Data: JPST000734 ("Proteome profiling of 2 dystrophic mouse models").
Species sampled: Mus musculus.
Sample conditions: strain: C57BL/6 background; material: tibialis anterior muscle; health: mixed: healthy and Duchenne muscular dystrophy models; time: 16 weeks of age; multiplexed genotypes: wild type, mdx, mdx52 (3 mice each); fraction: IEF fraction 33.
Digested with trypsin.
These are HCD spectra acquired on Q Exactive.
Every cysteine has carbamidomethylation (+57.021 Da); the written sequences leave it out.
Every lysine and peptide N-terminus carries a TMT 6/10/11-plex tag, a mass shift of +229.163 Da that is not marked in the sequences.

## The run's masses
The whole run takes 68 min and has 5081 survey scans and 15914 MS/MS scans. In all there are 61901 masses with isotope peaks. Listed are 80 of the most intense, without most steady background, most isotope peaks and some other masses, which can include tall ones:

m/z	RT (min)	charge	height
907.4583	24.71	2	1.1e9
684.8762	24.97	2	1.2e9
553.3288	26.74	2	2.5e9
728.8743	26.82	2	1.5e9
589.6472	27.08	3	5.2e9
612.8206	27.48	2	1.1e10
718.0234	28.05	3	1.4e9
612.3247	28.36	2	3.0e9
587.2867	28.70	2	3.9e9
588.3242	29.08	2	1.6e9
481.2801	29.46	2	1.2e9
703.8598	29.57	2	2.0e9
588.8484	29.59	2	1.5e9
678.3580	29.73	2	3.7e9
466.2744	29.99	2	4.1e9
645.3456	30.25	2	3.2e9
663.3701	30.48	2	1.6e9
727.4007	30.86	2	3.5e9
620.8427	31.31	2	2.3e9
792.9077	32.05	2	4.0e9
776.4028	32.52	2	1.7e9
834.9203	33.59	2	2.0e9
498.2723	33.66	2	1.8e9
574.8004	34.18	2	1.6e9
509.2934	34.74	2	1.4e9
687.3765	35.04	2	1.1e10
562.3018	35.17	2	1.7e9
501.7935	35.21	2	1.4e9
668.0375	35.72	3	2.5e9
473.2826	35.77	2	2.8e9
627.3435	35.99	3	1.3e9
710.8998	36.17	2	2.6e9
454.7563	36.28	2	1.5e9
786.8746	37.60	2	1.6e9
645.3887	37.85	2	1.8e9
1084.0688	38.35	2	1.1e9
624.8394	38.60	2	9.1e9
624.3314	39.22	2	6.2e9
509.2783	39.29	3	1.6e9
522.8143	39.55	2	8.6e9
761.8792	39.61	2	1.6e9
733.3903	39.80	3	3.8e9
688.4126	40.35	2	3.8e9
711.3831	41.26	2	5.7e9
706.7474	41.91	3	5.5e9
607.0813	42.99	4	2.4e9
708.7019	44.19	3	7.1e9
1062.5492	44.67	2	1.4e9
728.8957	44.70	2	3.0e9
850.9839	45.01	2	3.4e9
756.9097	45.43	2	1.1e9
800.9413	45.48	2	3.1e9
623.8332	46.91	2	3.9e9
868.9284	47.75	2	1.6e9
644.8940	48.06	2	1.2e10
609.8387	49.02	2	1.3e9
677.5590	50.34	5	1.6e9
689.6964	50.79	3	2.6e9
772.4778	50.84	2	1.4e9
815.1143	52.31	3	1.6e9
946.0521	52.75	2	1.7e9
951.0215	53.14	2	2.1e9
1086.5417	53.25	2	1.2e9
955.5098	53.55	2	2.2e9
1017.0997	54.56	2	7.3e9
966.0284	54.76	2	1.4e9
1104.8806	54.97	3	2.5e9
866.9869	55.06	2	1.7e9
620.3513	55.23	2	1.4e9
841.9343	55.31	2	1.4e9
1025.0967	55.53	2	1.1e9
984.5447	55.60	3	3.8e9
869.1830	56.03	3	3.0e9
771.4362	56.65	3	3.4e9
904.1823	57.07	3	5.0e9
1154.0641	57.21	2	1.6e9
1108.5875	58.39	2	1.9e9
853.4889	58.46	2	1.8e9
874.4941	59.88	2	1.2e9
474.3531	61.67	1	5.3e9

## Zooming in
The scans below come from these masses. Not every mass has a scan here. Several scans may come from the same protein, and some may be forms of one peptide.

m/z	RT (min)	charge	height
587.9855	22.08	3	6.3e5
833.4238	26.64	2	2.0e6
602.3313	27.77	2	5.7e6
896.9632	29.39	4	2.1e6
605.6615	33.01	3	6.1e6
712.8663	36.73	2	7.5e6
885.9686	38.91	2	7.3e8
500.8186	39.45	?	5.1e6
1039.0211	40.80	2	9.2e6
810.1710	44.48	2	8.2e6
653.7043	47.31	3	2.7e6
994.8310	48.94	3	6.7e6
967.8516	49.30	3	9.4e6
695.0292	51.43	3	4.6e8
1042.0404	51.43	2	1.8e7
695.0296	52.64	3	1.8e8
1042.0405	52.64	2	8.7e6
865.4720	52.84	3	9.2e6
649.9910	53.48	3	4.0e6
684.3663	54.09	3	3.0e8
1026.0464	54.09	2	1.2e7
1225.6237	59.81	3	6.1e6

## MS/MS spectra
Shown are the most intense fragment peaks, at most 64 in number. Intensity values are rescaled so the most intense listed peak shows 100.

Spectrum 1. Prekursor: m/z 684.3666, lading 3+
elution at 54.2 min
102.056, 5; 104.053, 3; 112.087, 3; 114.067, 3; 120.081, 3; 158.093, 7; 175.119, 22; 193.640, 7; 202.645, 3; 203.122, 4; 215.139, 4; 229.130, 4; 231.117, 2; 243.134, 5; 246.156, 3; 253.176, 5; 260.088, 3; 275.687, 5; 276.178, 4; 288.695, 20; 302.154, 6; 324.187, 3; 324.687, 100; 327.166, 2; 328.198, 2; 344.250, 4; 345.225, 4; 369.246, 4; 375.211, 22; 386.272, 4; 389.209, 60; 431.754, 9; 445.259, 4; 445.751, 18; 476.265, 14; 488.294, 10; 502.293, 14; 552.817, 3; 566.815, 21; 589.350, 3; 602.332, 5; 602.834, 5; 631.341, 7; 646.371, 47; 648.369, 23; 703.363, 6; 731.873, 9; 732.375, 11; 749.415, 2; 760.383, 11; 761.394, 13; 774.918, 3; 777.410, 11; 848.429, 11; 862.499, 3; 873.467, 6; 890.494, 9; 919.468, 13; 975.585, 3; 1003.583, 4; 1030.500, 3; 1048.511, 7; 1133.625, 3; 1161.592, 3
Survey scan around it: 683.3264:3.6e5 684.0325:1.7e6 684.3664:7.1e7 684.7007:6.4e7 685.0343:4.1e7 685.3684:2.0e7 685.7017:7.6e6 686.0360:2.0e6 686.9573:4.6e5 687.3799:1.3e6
Marked peaks: {"y_1 +R": 175.119, "y_2 +A": 246.156, "y_3 +V": 345.225, "y_4 +M": 476.265, "y_5 +I": 589.350, "y_6 +G": 646.371, "y_7 +D": 761.394, "y_8 +S": 848.429, "y_9 +A": 919.468, "y_10 +E": 1048.511, "y_11 +L": 1161.592, "b_1 +R": 386.272, "b_1++": 193.640, "b_3 +FD": 648.369, "b_3++": 324.687, "b_4 +E": 777.410, "b_4++": 389.209, "b_5 +I": 890.494, "b_5++": 445.751, "b_6 +L": 1003.583, "b_6++": 502.293, "b_7++ +E": 566.815, "b_8++ +A": 602.332, "b_10++ +SD": 703.363, "b_11++ +G": 731.873, "y_1-NH3": 158.093, "y_2-NH3": 229.130, "y_3-NH3": 328.198, "y_10-H2O": 1030.500, "b_3-NH3": 631.341, "b_4-NH3": 760.383, "b_5-NH3": 873.467, "a_4": 749.415, "a_5": 862.499, "a_6": 975.585, "int MV-CO": 203.122, "int EI-CO": 215.139, "int MV": 231.117, "int EI": 243.134, "int SDG": 260.088, "int GIM": 302.154, "imm E": 102.056, "imm M": 104.053, "imm R-NH3": 112.087, "imm F": 120.081, "b_8++ M+1": 602.834, "b_11++ M+1": 732.375}
Best hit: RFDEILEASDGIMVAR
Estimated confidence: confident

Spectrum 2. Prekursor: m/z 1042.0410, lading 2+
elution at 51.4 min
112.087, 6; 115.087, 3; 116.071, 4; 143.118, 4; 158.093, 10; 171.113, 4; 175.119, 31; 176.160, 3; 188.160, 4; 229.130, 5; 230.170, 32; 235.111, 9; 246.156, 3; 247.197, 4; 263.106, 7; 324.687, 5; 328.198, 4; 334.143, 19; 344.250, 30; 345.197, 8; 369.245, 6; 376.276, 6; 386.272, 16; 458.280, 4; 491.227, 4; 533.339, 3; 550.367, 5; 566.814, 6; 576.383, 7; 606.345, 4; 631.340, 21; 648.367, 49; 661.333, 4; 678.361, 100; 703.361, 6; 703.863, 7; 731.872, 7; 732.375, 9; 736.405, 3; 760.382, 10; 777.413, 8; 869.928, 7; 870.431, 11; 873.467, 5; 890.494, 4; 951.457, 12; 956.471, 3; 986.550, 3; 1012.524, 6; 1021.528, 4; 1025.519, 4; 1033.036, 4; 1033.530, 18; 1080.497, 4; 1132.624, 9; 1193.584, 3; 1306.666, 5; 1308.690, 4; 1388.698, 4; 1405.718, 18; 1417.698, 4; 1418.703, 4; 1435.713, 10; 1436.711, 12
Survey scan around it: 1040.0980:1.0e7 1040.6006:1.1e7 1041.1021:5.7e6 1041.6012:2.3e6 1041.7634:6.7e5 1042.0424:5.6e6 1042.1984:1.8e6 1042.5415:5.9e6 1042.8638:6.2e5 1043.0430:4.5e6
Compared with scan 1, the neutral mass is about 31.99 Da heavier. Recurring here: that scan's b_1, b_3, b_4, b_5, b_10++, b_11++, y_1 and y_2. Shifted by that mass: scan 1's y_6 to 678.361, y_9 to 951.457, y_10 to 1080.497, y_11 to 1193.584.
Marked peaks: {"y_1 +R": 175.119, "y_2 +A": 246.156, "y_6": 678.361, "y_9 +ASD": 951.457, "y_10 +E": 1080.497, "y_11 +L": 1193.584, "y_12 +I": 1306.666, "y_13 +E": 1435.713, "b_1 +R": 386.272, "b_2 +F": 533.339, "b_3 +D": 648.367, "b_4 +E": 777.413, "b_5 +I": 890.494, "b_7 +LE": 1132.624, "b_10 +ASD": 1405.718, "b_10++": 703.361, "b_11++ +G": 731.872, "b_13++ +IM(diox)": 869.928, "y_1-NH3": 158.093, "y_2-NH3": 229.130, "y_3-NH3": 328.198, "y_4-NH3": 491.227, "y_6-NH3": 661.333, "y_13-H2O": 1417.698, "b_3-NH3": 631.340, "b_4-NH3": 760.382, "b_5-NH3": 873.467, "b_6-NH3": 986.550, "b_10-NH3": 1388.698, "precursor-H2O++": 1033.036, "precursor-NH3++": 1033.530, "int GI-CO": 143.118, "int GI": 171.113, "int M(diox)V-CO": 235.111, "int M(diox)V": 263.106, "int GIM(diox)": 334.143, "imm R-NH3": 112.087, "intact tag": 230.170, "b_10++ M+1": 703.863, "b_11++ M+1": 732.375, "b_13++ M+1": 870.431, "y_13-H2O M+1": 1418.703, "y_13 M+1": 1436.711}
Best hit: RFDEILEASDGIM(diox)VAR
Estimated confidence: probable

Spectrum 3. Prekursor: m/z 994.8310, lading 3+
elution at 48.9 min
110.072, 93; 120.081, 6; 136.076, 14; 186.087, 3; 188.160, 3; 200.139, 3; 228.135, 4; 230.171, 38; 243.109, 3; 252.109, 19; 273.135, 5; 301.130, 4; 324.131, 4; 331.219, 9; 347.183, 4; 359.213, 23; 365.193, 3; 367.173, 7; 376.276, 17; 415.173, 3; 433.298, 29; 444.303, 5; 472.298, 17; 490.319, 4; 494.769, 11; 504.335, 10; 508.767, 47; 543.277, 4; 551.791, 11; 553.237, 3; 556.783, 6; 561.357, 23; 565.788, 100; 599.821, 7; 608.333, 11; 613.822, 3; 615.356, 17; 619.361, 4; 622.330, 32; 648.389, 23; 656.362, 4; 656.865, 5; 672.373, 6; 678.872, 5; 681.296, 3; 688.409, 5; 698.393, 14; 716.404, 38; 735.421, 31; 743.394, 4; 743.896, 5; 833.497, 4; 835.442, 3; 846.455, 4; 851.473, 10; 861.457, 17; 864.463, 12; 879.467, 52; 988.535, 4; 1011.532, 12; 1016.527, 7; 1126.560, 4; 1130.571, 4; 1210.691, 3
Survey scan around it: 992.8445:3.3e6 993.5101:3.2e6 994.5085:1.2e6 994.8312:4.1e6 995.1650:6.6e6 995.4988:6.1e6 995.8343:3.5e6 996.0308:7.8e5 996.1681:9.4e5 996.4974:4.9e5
Marked peaks: {"y_1 +K": 376.276, "y_2 +G": 433.298, "y_3 +A": 504.335, "y_4 +G": 561.357, "y_5 +S": 648.389, "y_6 +S": 735.421, "y_7 +E": 864.463, "y_8 +F": 1011.532, "y_9 +D": 1126.560, "b_1 +E": 359.213, "b_2 +I": 472.298, "b_3 +E(me)": 615.356, "b_4 +T": 716.404, "b_5 +Y": 879.467, "b_6 +H": 1016.527, "b_6++": 508.767, "b_7 +N": 1130.571, "b_7++": 565.788, "b_8++ +L": 622.330, "b_9++ +L": 678.872, "b_10++ +E": 743.394, "y_7-H2O": 846.455, "b_4-H2O": 698.393, "b_5-H2O": 861.457, "b_7-H2O++": 556.783, "b_8-NH3++": 613.822, "a_1": 331.219, "a_2": 444.303, "a_4": 688.409, "a_5": 851.473, "a_6": 988.535, "int GQ": 186.087, "int NL-CO": 200.139, "int NL": 228.135, "int GGQ": 243.109, "int HN": 252.109, "int YH-CO": 273.135, "int YH": 301.130, "int HNL": 365.193, "int YHN": 415.173, "imm H": 110.072, "imm F": 120.081, "imm Y": 136.076, "intact tag": 230.171, "b_10++ M+1": 743.896}
Best hit: EIE(me)TYHNLLEGGQEDFESSGAGK
Estimated confidence: probable

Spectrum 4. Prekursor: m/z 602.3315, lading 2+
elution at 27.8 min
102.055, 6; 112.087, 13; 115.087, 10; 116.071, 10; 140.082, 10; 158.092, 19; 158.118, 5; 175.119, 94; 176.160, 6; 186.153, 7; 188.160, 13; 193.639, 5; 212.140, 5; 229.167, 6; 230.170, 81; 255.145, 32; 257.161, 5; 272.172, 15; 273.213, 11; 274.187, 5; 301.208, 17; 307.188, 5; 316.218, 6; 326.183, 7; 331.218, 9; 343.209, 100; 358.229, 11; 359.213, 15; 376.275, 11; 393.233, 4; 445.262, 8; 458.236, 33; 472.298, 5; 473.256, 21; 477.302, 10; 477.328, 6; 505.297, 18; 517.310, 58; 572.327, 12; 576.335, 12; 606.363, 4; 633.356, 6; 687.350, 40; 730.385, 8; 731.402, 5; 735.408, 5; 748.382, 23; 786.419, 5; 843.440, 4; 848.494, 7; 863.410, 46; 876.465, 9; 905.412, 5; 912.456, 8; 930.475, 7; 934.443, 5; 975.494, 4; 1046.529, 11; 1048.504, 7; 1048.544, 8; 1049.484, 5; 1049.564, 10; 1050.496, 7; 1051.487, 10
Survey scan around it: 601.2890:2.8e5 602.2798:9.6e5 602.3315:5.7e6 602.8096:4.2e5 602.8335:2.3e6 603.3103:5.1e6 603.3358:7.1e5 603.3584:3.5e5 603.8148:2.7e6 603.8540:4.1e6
Marked peaks: {"y_1 +R": 175.119, "y_2 +V": 274.187, "y_5 +VGS": 517.310, "y_7 +VD": 731.402, "b_2 +NE": 473.256, "b_3 +V": 572.327, "b_4 +D": 687.350, "b_5 +V": 786.419, "b_6 +G": 843.440, "b_7 +S": 930.475, "y_1-NH3": 158.092, "y_2-NH3": 257.161, "y_3-H2O": 343.209, "b_7-H2O": 912.456, "a_1": 316.218, "a_2": 445.262, "imm E": 102.055, "imm R-NH3": 112.087, "intact tag": 230.170}
Best hit: NEVDVGSVR
Estimated confidence: confident

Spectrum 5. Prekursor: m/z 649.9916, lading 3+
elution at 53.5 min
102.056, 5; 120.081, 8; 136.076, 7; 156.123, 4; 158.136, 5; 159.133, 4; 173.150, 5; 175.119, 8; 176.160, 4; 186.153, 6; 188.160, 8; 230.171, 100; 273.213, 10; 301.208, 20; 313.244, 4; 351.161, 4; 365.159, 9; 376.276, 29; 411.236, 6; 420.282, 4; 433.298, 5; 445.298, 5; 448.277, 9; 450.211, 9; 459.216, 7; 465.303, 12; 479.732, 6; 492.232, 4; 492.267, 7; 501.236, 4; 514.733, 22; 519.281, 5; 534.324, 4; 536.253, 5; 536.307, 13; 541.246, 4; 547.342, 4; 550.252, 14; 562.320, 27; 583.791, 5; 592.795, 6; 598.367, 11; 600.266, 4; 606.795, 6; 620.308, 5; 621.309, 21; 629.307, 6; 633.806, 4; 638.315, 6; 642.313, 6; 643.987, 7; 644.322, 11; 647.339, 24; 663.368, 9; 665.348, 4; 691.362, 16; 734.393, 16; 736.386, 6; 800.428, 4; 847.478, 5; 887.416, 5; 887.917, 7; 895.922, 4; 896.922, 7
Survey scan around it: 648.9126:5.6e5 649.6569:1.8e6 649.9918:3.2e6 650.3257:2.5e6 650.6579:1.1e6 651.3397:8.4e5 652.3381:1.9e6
Marked peaks: none made
Best hit: no peptide assigned

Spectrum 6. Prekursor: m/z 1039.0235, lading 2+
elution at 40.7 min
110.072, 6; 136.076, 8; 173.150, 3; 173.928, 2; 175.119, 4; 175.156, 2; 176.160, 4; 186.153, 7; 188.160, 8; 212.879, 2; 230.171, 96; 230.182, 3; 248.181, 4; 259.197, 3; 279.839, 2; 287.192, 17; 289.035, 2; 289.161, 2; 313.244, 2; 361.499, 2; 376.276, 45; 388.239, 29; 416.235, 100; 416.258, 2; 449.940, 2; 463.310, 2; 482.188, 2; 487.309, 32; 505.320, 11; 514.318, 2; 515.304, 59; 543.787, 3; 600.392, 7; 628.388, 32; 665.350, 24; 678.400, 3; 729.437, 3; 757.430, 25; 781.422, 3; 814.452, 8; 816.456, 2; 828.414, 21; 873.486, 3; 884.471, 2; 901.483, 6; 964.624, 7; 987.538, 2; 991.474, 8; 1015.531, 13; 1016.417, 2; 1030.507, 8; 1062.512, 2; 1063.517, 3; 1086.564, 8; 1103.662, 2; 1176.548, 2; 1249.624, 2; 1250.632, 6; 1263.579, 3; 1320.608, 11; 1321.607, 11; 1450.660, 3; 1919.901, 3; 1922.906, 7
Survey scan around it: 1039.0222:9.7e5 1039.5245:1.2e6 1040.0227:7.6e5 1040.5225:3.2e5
Marked peaks: {"y_1 +K": 376.276, "y_2 +E": 505.320, "y_3 +C": 665.350, "y_4 +Y": 828.414, "y_5 +Y": 991.474, "y_6 +A": 1062.512, "y_7 +N": 1176.548, "y_8 +S": 1263.579, "y_9 +G": 1320.608, "b_1 +G": 287.192, "b_2 +E": 416.235, "b_3 +V": 515.304, "b_4 +L": 628.388, "b_5 +E": 757.430, "b_6 +G": 814.452, "b_7 +S": 901.483, "b_8 +N": 1015.531, "b_9 +A": 1086.564, "b_10 +Y": 1249.624, "a_1": 259.197, "a_2": 388.239, "a_3": 487.309, "a_4": 600.392, "a_5": 729.437, "a_7": 873.486, "a_8": 987.538, "precursor-NH3++": 1030.507, "imm Y": 136.076, "intact tag": 230.171, "y_6 M+1": 1063.517, "y_9 M+1": 1321.607}
Best hit: GEVLEGSNAYYCEK
Estimated confidence: confident

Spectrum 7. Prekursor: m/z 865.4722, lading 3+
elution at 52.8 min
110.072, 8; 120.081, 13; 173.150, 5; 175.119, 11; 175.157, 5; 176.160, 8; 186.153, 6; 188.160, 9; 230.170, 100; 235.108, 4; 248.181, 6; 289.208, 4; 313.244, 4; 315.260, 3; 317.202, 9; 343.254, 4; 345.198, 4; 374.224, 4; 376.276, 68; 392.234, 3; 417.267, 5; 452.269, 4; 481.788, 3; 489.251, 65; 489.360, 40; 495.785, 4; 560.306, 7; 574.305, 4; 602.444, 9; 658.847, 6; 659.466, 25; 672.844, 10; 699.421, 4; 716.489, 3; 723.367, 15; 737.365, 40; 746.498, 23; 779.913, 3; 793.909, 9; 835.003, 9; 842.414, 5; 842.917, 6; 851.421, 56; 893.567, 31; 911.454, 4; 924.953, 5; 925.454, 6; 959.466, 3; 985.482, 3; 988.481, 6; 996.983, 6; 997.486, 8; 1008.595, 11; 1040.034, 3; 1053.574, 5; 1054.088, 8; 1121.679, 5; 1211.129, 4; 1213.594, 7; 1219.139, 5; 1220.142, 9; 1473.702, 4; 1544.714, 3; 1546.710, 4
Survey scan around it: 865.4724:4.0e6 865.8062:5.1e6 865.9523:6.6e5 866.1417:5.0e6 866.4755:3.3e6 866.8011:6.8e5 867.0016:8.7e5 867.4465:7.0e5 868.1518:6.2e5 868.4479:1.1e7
Marked peaks: {"y_1 +K": 376.276, "y_2 +L": 489.360, "y_3 +L": 602.444, "y_4 +G": 659.466, "y_5 +S": 746.498, "y_6 +F": 893.567, "y_7 +D": 1008.595, "y_8 +L": 1121.679, "y_16++": 1053.574, "b_1 +S": 317.202, "b_2 +G": 374.224, "b_3 +D": 489.251, "b_5++ +GK": 452.269, "b_6++ +S": 495.785, "b_7++ +E": 560.306, "b_10++ +D(-h2o)AG": 672.844, "b_11++ +E": 737.365, "b_12++ +L": 793.909, "b_13++ +D": 851.421, "b_14++ +F": 924.953, "b_16++ +SG": 996.983, "b_13-H2O++": 842.414, "b_15-H2O++": 959.466, "a_1": 289.208, "int FS": 235.108, "imm F": 120.081, "intact tag": 230.170, "b_13-H2O++ M+1": 842.917, "b_14++ M+1": 925.454, "b_16++ M+1": 997.486}
Best hit: SGDGKSED(-h2o)AGELDFSGLLK
Estimated confidence: probable

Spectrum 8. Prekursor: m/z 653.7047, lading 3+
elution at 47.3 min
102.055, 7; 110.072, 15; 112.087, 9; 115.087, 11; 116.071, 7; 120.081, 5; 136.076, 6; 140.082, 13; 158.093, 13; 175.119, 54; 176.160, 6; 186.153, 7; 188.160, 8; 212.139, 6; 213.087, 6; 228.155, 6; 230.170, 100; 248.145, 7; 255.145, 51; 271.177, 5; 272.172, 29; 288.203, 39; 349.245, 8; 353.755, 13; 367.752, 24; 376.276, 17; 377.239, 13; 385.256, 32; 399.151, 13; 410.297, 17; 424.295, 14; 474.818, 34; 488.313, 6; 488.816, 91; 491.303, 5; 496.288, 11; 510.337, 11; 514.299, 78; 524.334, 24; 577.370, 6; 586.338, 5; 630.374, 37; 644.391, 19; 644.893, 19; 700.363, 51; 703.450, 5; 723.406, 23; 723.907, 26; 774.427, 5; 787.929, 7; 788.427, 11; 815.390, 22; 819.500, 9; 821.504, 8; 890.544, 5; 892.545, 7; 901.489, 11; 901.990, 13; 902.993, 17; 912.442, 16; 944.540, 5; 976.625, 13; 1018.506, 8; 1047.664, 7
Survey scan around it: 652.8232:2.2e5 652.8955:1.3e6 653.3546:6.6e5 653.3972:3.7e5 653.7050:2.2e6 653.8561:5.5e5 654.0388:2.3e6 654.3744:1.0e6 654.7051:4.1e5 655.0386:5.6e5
Marked peaks: {"y_1 +R": 175.119, "y_2 +P": 272.172, "y_3 +L": 385.256, "y_4 +E": 514.299, "y_6 +AD": 700.363, "y_7 +D": 815.390, "y_8 +P": 912.442, "b_1 +F": 377.239, "b_2++ +K": 367.752, "b_3++ +L": 424.295, "b_4 +E": 976.625, "b_4++": 488.816, "b_5 +A": 1047.664, "b_5++": 524.334, "b_7++ +PD": 630.374, "b_9++ +AD": 723.406, "b_10++ +E": 787.929, "y_1-NH3": 158.093, "y_2-NH3": 255.145, "y_4-H2O": 496.288, "a_1": 349.245, "int PD": 213.087, "int PDAD": 399.151, "imm E": 102.055, "imm R-NH3": 112.087, "imm F": 120.081, "intact tag": 230.170, "b_9++ M+1": 723.907, "b_10++ M+1": 788.427}
Best hit: FKLEAPDADELPR
Estimated confidence: confident

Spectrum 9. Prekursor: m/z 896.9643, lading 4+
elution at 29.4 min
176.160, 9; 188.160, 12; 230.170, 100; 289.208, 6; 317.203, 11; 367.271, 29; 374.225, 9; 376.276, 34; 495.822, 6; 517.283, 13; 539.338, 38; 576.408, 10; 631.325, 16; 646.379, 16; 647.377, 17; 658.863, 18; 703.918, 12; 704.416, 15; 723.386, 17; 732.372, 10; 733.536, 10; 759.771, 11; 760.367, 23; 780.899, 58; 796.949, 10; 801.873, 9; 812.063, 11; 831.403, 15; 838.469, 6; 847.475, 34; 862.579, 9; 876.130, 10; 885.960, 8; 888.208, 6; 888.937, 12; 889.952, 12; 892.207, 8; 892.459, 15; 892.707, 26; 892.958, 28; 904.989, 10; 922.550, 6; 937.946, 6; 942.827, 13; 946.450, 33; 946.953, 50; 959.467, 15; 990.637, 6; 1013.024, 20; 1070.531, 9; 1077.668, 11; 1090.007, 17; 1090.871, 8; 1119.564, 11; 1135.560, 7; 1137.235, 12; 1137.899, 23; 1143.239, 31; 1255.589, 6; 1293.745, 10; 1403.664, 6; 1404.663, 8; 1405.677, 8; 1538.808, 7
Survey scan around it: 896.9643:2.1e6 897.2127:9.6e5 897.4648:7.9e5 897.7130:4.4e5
Marked peaks: {"y_1 +K": 376.276, "y_2 +K": 733.536, "y_2++": 367.271, "y_3 +E": 862.579, "y_4 +Q": 990.637, "y_4++": 495.822, "y_5 +S": 1077.668, "y_5++": 539.338, "y_7 +SE": 1293.745, "y_7++": 647.377, "y_8++ +L": 703.918, "y_10++ +GE": 796.949, "y_11++ +T": 847.475, "y_12++ +D": 904.989, "y_14++ +SE": 1013.024, "y_15++ +D": 1070.531, "y_17+++ +KE": 876.130, "b_1 +S": 317.203, "b_2 +G": 374.225, "b_3 +E(me)": 517.283, "b_4 +N": 631.325, "b_5 +E": 760.367, "b_6 +A": 831.403, "b_7 +Q": 959.467, "b_8++ +K": 658.863, "b_9++ +E": 723.386, "b_10++ +D": 780.899, "b_12++ +SE": 888.937, "b_13++ +D": 946.450, "b_16++ +TGE": 1090.007, "y_11-H2O++": 838.469, "b_13-NH3++": 937.946, "a_1": 289.208, "a_5": 732.372, "precursor-H2O++++": 892.459, "precursor-NH3++++": 892.707, "intact tag": 230.170, "y_8++ M+1": 704.416, "precursor-NH3++++ M+1": 892.958, "b_13++ M+1": 946.953}
Best hit: SGE(me)NEAQKEDSEDTGELSESQEKK
Estimated confidence: probable

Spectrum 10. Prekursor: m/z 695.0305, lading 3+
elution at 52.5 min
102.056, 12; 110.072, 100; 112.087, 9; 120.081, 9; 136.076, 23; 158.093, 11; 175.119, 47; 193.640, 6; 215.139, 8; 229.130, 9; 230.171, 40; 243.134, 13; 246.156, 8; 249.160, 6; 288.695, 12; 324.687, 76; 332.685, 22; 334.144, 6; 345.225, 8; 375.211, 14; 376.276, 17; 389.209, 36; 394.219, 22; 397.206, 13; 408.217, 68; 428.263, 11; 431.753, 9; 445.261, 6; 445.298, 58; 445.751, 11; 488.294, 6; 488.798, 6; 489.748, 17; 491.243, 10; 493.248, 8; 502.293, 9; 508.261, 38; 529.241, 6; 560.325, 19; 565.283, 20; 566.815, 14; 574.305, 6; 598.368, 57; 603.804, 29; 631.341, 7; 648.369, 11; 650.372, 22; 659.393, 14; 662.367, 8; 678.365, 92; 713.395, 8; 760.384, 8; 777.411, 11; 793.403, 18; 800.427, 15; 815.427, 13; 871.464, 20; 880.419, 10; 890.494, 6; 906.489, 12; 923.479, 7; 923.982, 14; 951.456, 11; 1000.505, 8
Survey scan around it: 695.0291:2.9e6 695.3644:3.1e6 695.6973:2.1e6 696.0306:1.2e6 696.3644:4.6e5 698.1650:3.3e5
Same neutral mass as scan 2, in a different charge state. Shared peaks include scan 2's b_3, b_4, b_5, y_1, y_2, y_6 and y_9.
Marked peaks: {"y_1 +R": 175.119, "y_2 +A": 246.156, "y_3 +V": 345.225, "y_4 +M(diox)": 508.261, "y_6 +GI": 678.365, "y_8 +SD": 880.419, "y_9 +A": 951.456, "b_1++ +R": 193.640, "b_3 +FD": 648.369, "b_3++": 324.687, "b_4 +E": 777.411, "b_4++": 389.209, "b_5 +I": 890.494, "b_5++": 445.751, "b_6++ +L": 502.293, "b_7++ +E": 566.815, "y_1-NH3": 158.093, "y_2-NH3": 229.130, "b_3-NH3": 631.341, "b_4-NH3": 760.384, "int GIM(diox)": 334.144, "imm E": 102.056, "imm R-NH3": 112.087, "imm F": 120.081, "intact tag": 230.171}
Best hit: RFDEILEASDGIM(diox)VAR
Estimated confidence: probable

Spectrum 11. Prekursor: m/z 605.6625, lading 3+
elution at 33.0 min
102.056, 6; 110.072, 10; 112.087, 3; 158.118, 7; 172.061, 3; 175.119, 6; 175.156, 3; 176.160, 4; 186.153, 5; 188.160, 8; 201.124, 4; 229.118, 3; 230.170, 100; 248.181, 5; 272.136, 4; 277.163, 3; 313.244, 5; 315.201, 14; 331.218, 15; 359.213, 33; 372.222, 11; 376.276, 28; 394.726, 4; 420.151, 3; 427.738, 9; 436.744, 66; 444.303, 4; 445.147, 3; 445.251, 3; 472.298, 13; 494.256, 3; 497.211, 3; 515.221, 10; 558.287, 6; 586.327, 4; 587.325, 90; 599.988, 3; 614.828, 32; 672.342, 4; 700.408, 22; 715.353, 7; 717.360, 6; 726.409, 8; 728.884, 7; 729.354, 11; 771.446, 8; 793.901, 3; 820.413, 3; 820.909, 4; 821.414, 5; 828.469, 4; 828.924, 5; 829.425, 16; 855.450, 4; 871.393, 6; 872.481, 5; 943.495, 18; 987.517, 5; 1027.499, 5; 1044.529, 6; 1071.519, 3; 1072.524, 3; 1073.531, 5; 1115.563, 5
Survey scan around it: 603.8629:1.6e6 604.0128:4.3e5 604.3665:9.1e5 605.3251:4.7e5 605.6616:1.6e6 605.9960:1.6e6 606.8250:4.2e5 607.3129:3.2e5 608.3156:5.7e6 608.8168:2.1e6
Marked peaks: {"y_1 +K": 376.276, "y_4++ +D(-h2o)NR": 372.222, "y_5 +E": 872.481, "y_5++": 436.744, "y_6++ +D": 494.256, "y_7 +G": 1044.529, "y_8 +A": 1115.563, "y_8++": 558.287, "y_9++ +I": 614.828, "y_10++ +D": 672.342, "y_11++ +L": 728.884, "b_1 +E": 359.213, "b_2 +L": 472.298, "b_3 +D": 587.325, "b_4 +I": 700.408, "b_5 +A": 771.446, "b_6 +G": 828.469, "b_7 +D": 943.495, "y_3-NH3++": 315.201, "y_4-NH3": 726.409, "y_5-NH3": 855.450, "y_5-H2O++": 427.738, "y_7-NH3": 1027.499, "a_1": 331.218, "a_2": 444.303, "precursor-NH3+++": 599.988, "int LD-CO": 201.124, "int LD": 229.118, "int ED(-h2o)NR": 497.211, "imm E": 102.056, "imm R-NH3": 112.087, "intact tag": 230.170}
Best hit: ELDIAGDED(-h2o)NRK
Estimated confidence: probable

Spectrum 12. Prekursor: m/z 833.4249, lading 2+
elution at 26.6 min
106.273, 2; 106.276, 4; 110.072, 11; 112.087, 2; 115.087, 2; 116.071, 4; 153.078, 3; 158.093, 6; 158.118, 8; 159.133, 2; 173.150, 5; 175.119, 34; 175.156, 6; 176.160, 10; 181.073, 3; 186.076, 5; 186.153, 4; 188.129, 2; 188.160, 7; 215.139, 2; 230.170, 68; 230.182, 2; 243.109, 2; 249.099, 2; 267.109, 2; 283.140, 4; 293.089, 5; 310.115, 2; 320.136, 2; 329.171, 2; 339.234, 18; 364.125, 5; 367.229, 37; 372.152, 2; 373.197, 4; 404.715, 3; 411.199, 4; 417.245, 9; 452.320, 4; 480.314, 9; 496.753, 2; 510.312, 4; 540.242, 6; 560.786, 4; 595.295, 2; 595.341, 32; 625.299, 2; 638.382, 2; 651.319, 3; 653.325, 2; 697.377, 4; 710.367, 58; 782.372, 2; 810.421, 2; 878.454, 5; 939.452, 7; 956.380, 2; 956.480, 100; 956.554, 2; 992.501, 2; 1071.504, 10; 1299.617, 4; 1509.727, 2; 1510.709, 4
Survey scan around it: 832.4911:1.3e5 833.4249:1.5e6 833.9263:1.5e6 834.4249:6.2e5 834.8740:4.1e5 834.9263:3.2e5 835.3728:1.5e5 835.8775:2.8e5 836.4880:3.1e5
Marked peaks: {"y_1 +R": 175.119, "y_3 +IE": 417.245, "y_8": 956.480, "y_9 +D": 1071.504, "y_11 +LD": 1299.617, "b_1 +H": 367.229, "b_2 +L": 480.314, "b_3 +D": 595.341, "b_4 +D": 710.367, "b_6 +PA": 878.454, "b_7 +N": 992.501, "b_7++": 496.753, "b_8++ +Q": 560.786, "b_9++ +E": 625.299, "y_1-NH3": 158.093, "y_8-NH3": 939.452, "a_1": 339.234, "a_2": 452.320, "int NQ": 243.109, "int PAN": 283.140, "int NQE": 372.152, "int PANQ": 411.199, "int PANQE": 540.242, "int PANQEI": 653.325, "imm H": 110.072, "imm R-NH3": 112.087, "intact tag": 230.170}
Best hit: HLDDPANQEIER
Estimated confidence: confident

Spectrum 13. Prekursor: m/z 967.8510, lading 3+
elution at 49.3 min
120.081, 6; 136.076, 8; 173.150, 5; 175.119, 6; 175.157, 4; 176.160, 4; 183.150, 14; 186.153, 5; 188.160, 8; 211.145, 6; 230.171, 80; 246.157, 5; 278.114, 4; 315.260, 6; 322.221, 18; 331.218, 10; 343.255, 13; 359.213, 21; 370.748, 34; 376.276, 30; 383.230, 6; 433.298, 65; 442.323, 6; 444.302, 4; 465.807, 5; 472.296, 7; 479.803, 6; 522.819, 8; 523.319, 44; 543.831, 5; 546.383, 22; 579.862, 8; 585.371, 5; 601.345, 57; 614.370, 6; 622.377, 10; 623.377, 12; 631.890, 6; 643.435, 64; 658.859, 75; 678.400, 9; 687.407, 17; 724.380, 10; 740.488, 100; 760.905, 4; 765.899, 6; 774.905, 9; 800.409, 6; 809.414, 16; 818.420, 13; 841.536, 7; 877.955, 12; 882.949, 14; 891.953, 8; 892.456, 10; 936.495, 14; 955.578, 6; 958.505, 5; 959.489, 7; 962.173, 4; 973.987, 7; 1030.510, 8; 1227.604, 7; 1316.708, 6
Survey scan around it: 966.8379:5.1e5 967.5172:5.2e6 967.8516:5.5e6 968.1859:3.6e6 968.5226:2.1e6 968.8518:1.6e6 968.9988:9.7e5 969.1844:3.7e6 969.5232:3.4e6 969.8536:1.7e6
Marked peaks: {"y_1 +K": 376.276, "y_2 +G": 433.298, "y_3 +L": 546.383, "y_4 +P": 643.435, "y_4++": 322.221, "y_5 +P": 740.488, "y_5++": 370.748, "y_6 +T": 841.536, "y_7 +N": 955.578, "b_1 +E": 359.213, "b_2 +I": 472.296, "b_3 +E": 601.345, "b_4++ +K": 479.803, "b_5++ +Q": 543.831, "b_7 +DD": 1316.708, "b_7++": 658.859, "b_8++ +M": 724.380, "b_9++ +T": 774.905, "b_10++ +S": 818.420, "b_11++ +F": 891.953, "b_13++ +YN": 1030.510, "b_9-H2O++": 765.899, "b_10-H2O++": 809.414, "b_11-H2O++": 882.949, "a_1": 331.218, "a_2": 444.302, "int PL-CO": 183.150, "int PL": 211.145, "int YN": 278.114, "imm F": 120.081, "imm Y": 136.076, "intact tag": 230.171, "b_11++ M+1": 892.456}
Best hit: EIEKQDDMTSFYNTPPLGK as its M+1 isotope
Estimated confidence: confident

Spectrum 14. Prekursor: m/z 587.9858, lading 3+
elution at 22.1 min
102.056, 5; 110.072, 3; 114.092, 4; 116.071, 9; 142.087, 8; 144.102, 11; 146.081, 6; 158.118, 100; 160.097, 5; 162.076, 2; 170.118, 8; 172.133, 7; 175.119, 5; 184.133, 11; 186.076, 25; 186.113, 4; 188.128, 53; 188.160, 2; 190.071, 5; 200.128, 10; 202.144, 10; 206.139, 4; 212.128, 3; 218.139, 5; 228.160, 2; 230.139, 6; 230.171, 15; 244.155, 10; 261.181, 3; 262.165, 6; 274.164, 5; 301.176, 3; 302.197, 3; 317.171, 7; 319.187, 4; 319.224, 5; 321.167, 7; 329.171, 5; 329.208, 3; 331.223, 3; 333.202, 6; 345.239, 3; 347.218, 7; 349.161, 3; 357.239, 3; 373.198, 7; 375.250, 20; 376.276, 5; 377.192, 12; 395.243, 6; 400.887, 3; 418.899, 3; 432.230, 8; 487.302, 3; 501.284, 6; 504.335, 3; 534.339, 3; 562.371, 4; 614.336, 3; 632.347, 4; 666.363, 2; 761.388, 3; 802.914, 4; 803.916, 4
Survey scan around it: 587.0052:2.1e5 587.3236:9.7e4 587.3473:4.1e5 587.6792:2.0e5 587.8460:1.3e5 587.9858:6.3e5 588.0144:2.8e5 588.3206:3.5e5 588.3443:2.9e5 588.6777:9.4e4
Marked peaks: {"y_1 +K": 376.276, "y_2 +Q": 504.335, "y_4++ +RE": 395.243, "y_6++ +PD": 501.284, "b_2 +SD": 432.230, "b_4 +IS": 632.347, "b_5 +E": 761.388, "y_2-NH3++": 244.155, "b_4-H2O": 614.336, "imm E": 102.056, "intact tag": 230.171}
Best hit: SDISEPDREQK
Estimated confidence: probable

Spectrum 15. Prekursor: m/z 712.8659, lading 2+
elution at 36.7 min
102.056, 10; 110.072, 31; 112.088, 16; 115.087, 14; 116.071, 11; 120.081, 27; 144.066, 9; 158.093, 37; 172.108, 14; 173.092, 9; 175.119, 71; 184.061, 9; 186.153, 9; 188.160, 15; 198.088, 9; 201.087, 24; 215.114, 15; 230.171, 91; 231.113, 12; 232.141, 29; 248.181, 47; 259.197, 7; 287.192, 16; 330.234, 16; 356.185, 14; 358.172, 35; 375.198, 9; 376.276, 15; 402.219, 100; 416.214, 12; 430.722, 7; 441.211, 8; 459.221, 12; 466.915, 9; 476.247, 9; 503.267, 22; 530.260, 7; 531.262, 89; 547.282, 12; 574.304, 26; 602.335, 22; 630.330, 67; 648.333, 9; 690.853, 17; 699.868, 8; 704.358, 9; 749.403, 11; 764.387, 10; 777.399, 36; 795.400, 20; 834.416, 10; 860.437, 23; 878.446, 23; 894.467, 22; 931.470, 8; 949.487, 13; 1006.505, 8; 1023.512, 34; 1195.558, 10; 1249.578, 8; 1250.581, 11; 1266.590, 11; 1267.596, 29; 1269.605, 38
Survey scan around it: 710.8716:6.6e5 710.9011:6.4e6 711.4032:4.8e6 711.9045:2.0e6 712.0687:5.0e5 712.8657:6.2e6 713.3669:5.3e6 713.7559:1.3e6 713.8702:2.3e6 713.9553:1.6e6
Marked peaks: {"y_1 +R": 175.119, "y_2 +G": 232.141, "y_3 +E(me)": 375.198, "y_4 +T": 476.247, "y_5 +A": 547.282, "y_6 +T": 648.333, "y_7 +F": 795.400, "y_8 +V": 894.467, "y_9 +E": 1023.512, "b_1 +G": 287.192, "b_2 +D": 402.219, "b_3 +E": 531.262, "b_4 +V": 630.330, "b_5 +F": 777.399, "b_6 +T": 878.446, "b_7 +A": 949.487, "y_1-NH3": 158.093, "y_2-NH3": 215.114, "y_3-NH3": 358.172, "y_4-NH3": 459.221, "y_5-NH3": 530.260, "b_6-H2O": 860.437, "b_7-H2O": 931.470, "a_1": 259.197, "a_3": 503.267, "a_4": 602.335, "a_5": 749.403, "precursor-NH3++": 704.358, "int TA": 173.092, "int E(me)G": 201.087, "imm E": 102.056, "imm R-NH3": 112.088, "imm F": 120.081, "intact tag": 230.171}
Best hit: GDEVFTATE(me)GR
Estimated confidence: probable

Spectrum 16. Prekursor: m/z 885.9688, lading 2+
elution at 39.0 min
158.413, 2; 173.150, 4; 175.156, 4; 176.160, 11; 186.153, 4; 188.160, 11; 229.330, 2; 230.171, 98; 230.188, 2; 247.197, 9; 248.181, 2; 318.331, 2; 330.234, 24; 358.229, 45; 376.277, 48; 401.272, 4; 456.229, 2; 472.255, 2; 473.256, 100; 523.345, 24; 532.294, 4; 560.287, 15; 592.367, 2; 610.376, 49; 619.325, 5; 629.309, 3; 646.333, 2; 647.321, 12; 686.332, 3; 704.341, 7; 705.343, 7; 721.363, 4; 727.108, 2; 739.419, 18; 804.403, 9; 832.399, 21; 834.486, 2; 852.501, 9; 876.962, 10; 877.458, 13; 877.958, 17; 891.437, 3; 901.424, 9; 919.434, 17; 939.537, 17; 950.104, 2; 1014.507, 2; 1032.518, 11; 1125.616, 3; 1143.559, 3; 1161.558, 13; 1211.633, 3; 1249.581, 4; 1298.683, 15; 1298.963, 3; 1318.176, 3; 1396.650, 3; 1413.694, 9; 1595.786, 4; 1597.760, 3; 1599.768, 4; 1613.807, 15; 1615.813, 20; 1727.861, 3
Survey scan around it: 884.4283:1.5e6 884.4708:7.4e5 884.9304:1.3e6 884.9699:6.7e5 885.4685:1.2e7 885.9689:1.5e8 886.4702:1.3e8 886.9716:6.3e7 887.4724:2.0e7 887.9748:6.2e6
Marked peaks: {"y_1 +K": 376.277, "y_2 +F": 523.345, "y_3 +S": 610.376, "y_4 +E": 739.419, "y_5 +L": 852.501, "y_6 +S": 939.537, "y_10": 1298.683, "b_1 +Q": 358.229, "b_2 +D": 473.256, "b_3 +S": 560.287, "b_4 +S": 647.321, "b_5 +G": 704.341, "b_6 +Q": 832.399, "b_7 +S": 919.434, "b_8 +L": 1032.518, "b_9 +E": 1161.558, "y_3-H2O": 592.367, "y_5-H2O": 834.486, "b_2-NH3": 456.229, "b_4-H2O": 629.309, "b_5-H2O": 686.332, "b_7-H2O": 901.424, "b_8-H2O": 1014.507, "b_9-H2O": 1143.559, "a_1": 330.234, "a_3": 532.294, "a_4": 619.325, "a_6": 804.403, "a_7": 891.437, "precursor-H2O++": 876.962, "precursor-NH3++": 877.458, "intact tag": 230.171, "precursor-NH3++ M+1": 877.958}
Best hit: QDSSGQSLESFK
Estimated confidence: confident

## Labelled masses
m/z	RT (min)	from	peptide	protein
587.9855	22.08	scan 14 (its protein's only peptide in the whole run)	SDISEPDREQK	Thoc2 (rests on one peptide)
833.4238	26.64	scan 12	HLDDPANQEIER	Aco2
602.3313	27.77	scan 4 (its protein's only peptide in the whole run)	NEVDVGSVR	Slc9a2 (rests on one peptide)
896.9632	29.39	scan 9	SGE(me)NEAQKEDSEDTGELSESQEKK	Sh3bgr
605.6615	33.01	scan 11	ELDIAGDED(-h2o)NRK	Sh3bgr
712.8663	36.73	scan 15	GDEVFTATE(me)GR	Mybpc2
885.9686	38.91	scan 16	QDSSGQSLESFK	Mybpc2
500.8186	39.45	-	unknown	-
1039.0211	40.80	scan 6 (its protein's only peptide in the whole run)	GEVLEGSNAYYCEK	Usp24 (rests on one peptide)
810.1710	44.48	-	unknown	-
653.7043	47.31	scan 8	FKLEAPDADELPR	Aco2
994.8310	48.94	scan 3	EIE(me)TYHNLLEGGQEDFESSGAGK	KRT9 of Homo sapiens (or a close relative), a contaminant
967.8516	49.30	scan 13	EIEKQDDMTSFYNTPPLGK as its M+1 isotope	Phkb
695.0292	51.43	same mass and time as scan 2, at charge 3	RFDEILEASDGIM(diox)VAR	Pkm
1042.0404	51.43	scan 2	RFDEILEASDGIM(diox)VAR	Pkm
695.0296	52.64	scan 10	RFDEILEASDGIM(diox)VAR	Pkm
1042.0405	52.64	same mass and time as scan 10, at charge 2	RFDEILEASDGIM(diox)VAR	Pkm
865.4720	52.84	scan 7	SGDGKSED(-h2o)AGELDFSGLLK	Mybpc2
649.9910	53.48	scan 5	unknown	-
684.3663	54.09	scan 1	RFDEILEASDGIMVAR	Pkm
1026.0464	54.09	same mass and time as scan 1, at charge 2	RFDEILEASDGIMVAR	Pkm
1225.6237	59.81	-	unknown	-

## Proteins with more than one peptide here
- Scans 7, 15 and 16: 3 peptides of Myosin-binding protein C, fast-type (Mybpc2, Q5XKE0). These scans cover residues 154-165, 167-185 and 576-586 of its 1136 residues.
- Scans 8 and 12: 2 peptides of Aconitate hydratase, mitochondrial (Aco2, Q99KI0). These scans cover residues 73-84 and 522-534 of its 780 residues.
- Scans 9 and 11: 2 peptides of SH3 domain-binding glutamic acid-rich protein (Sh3bgr, Q9WUZ7). These scans cover residues 36-47 and 136-159 of its 214 residues.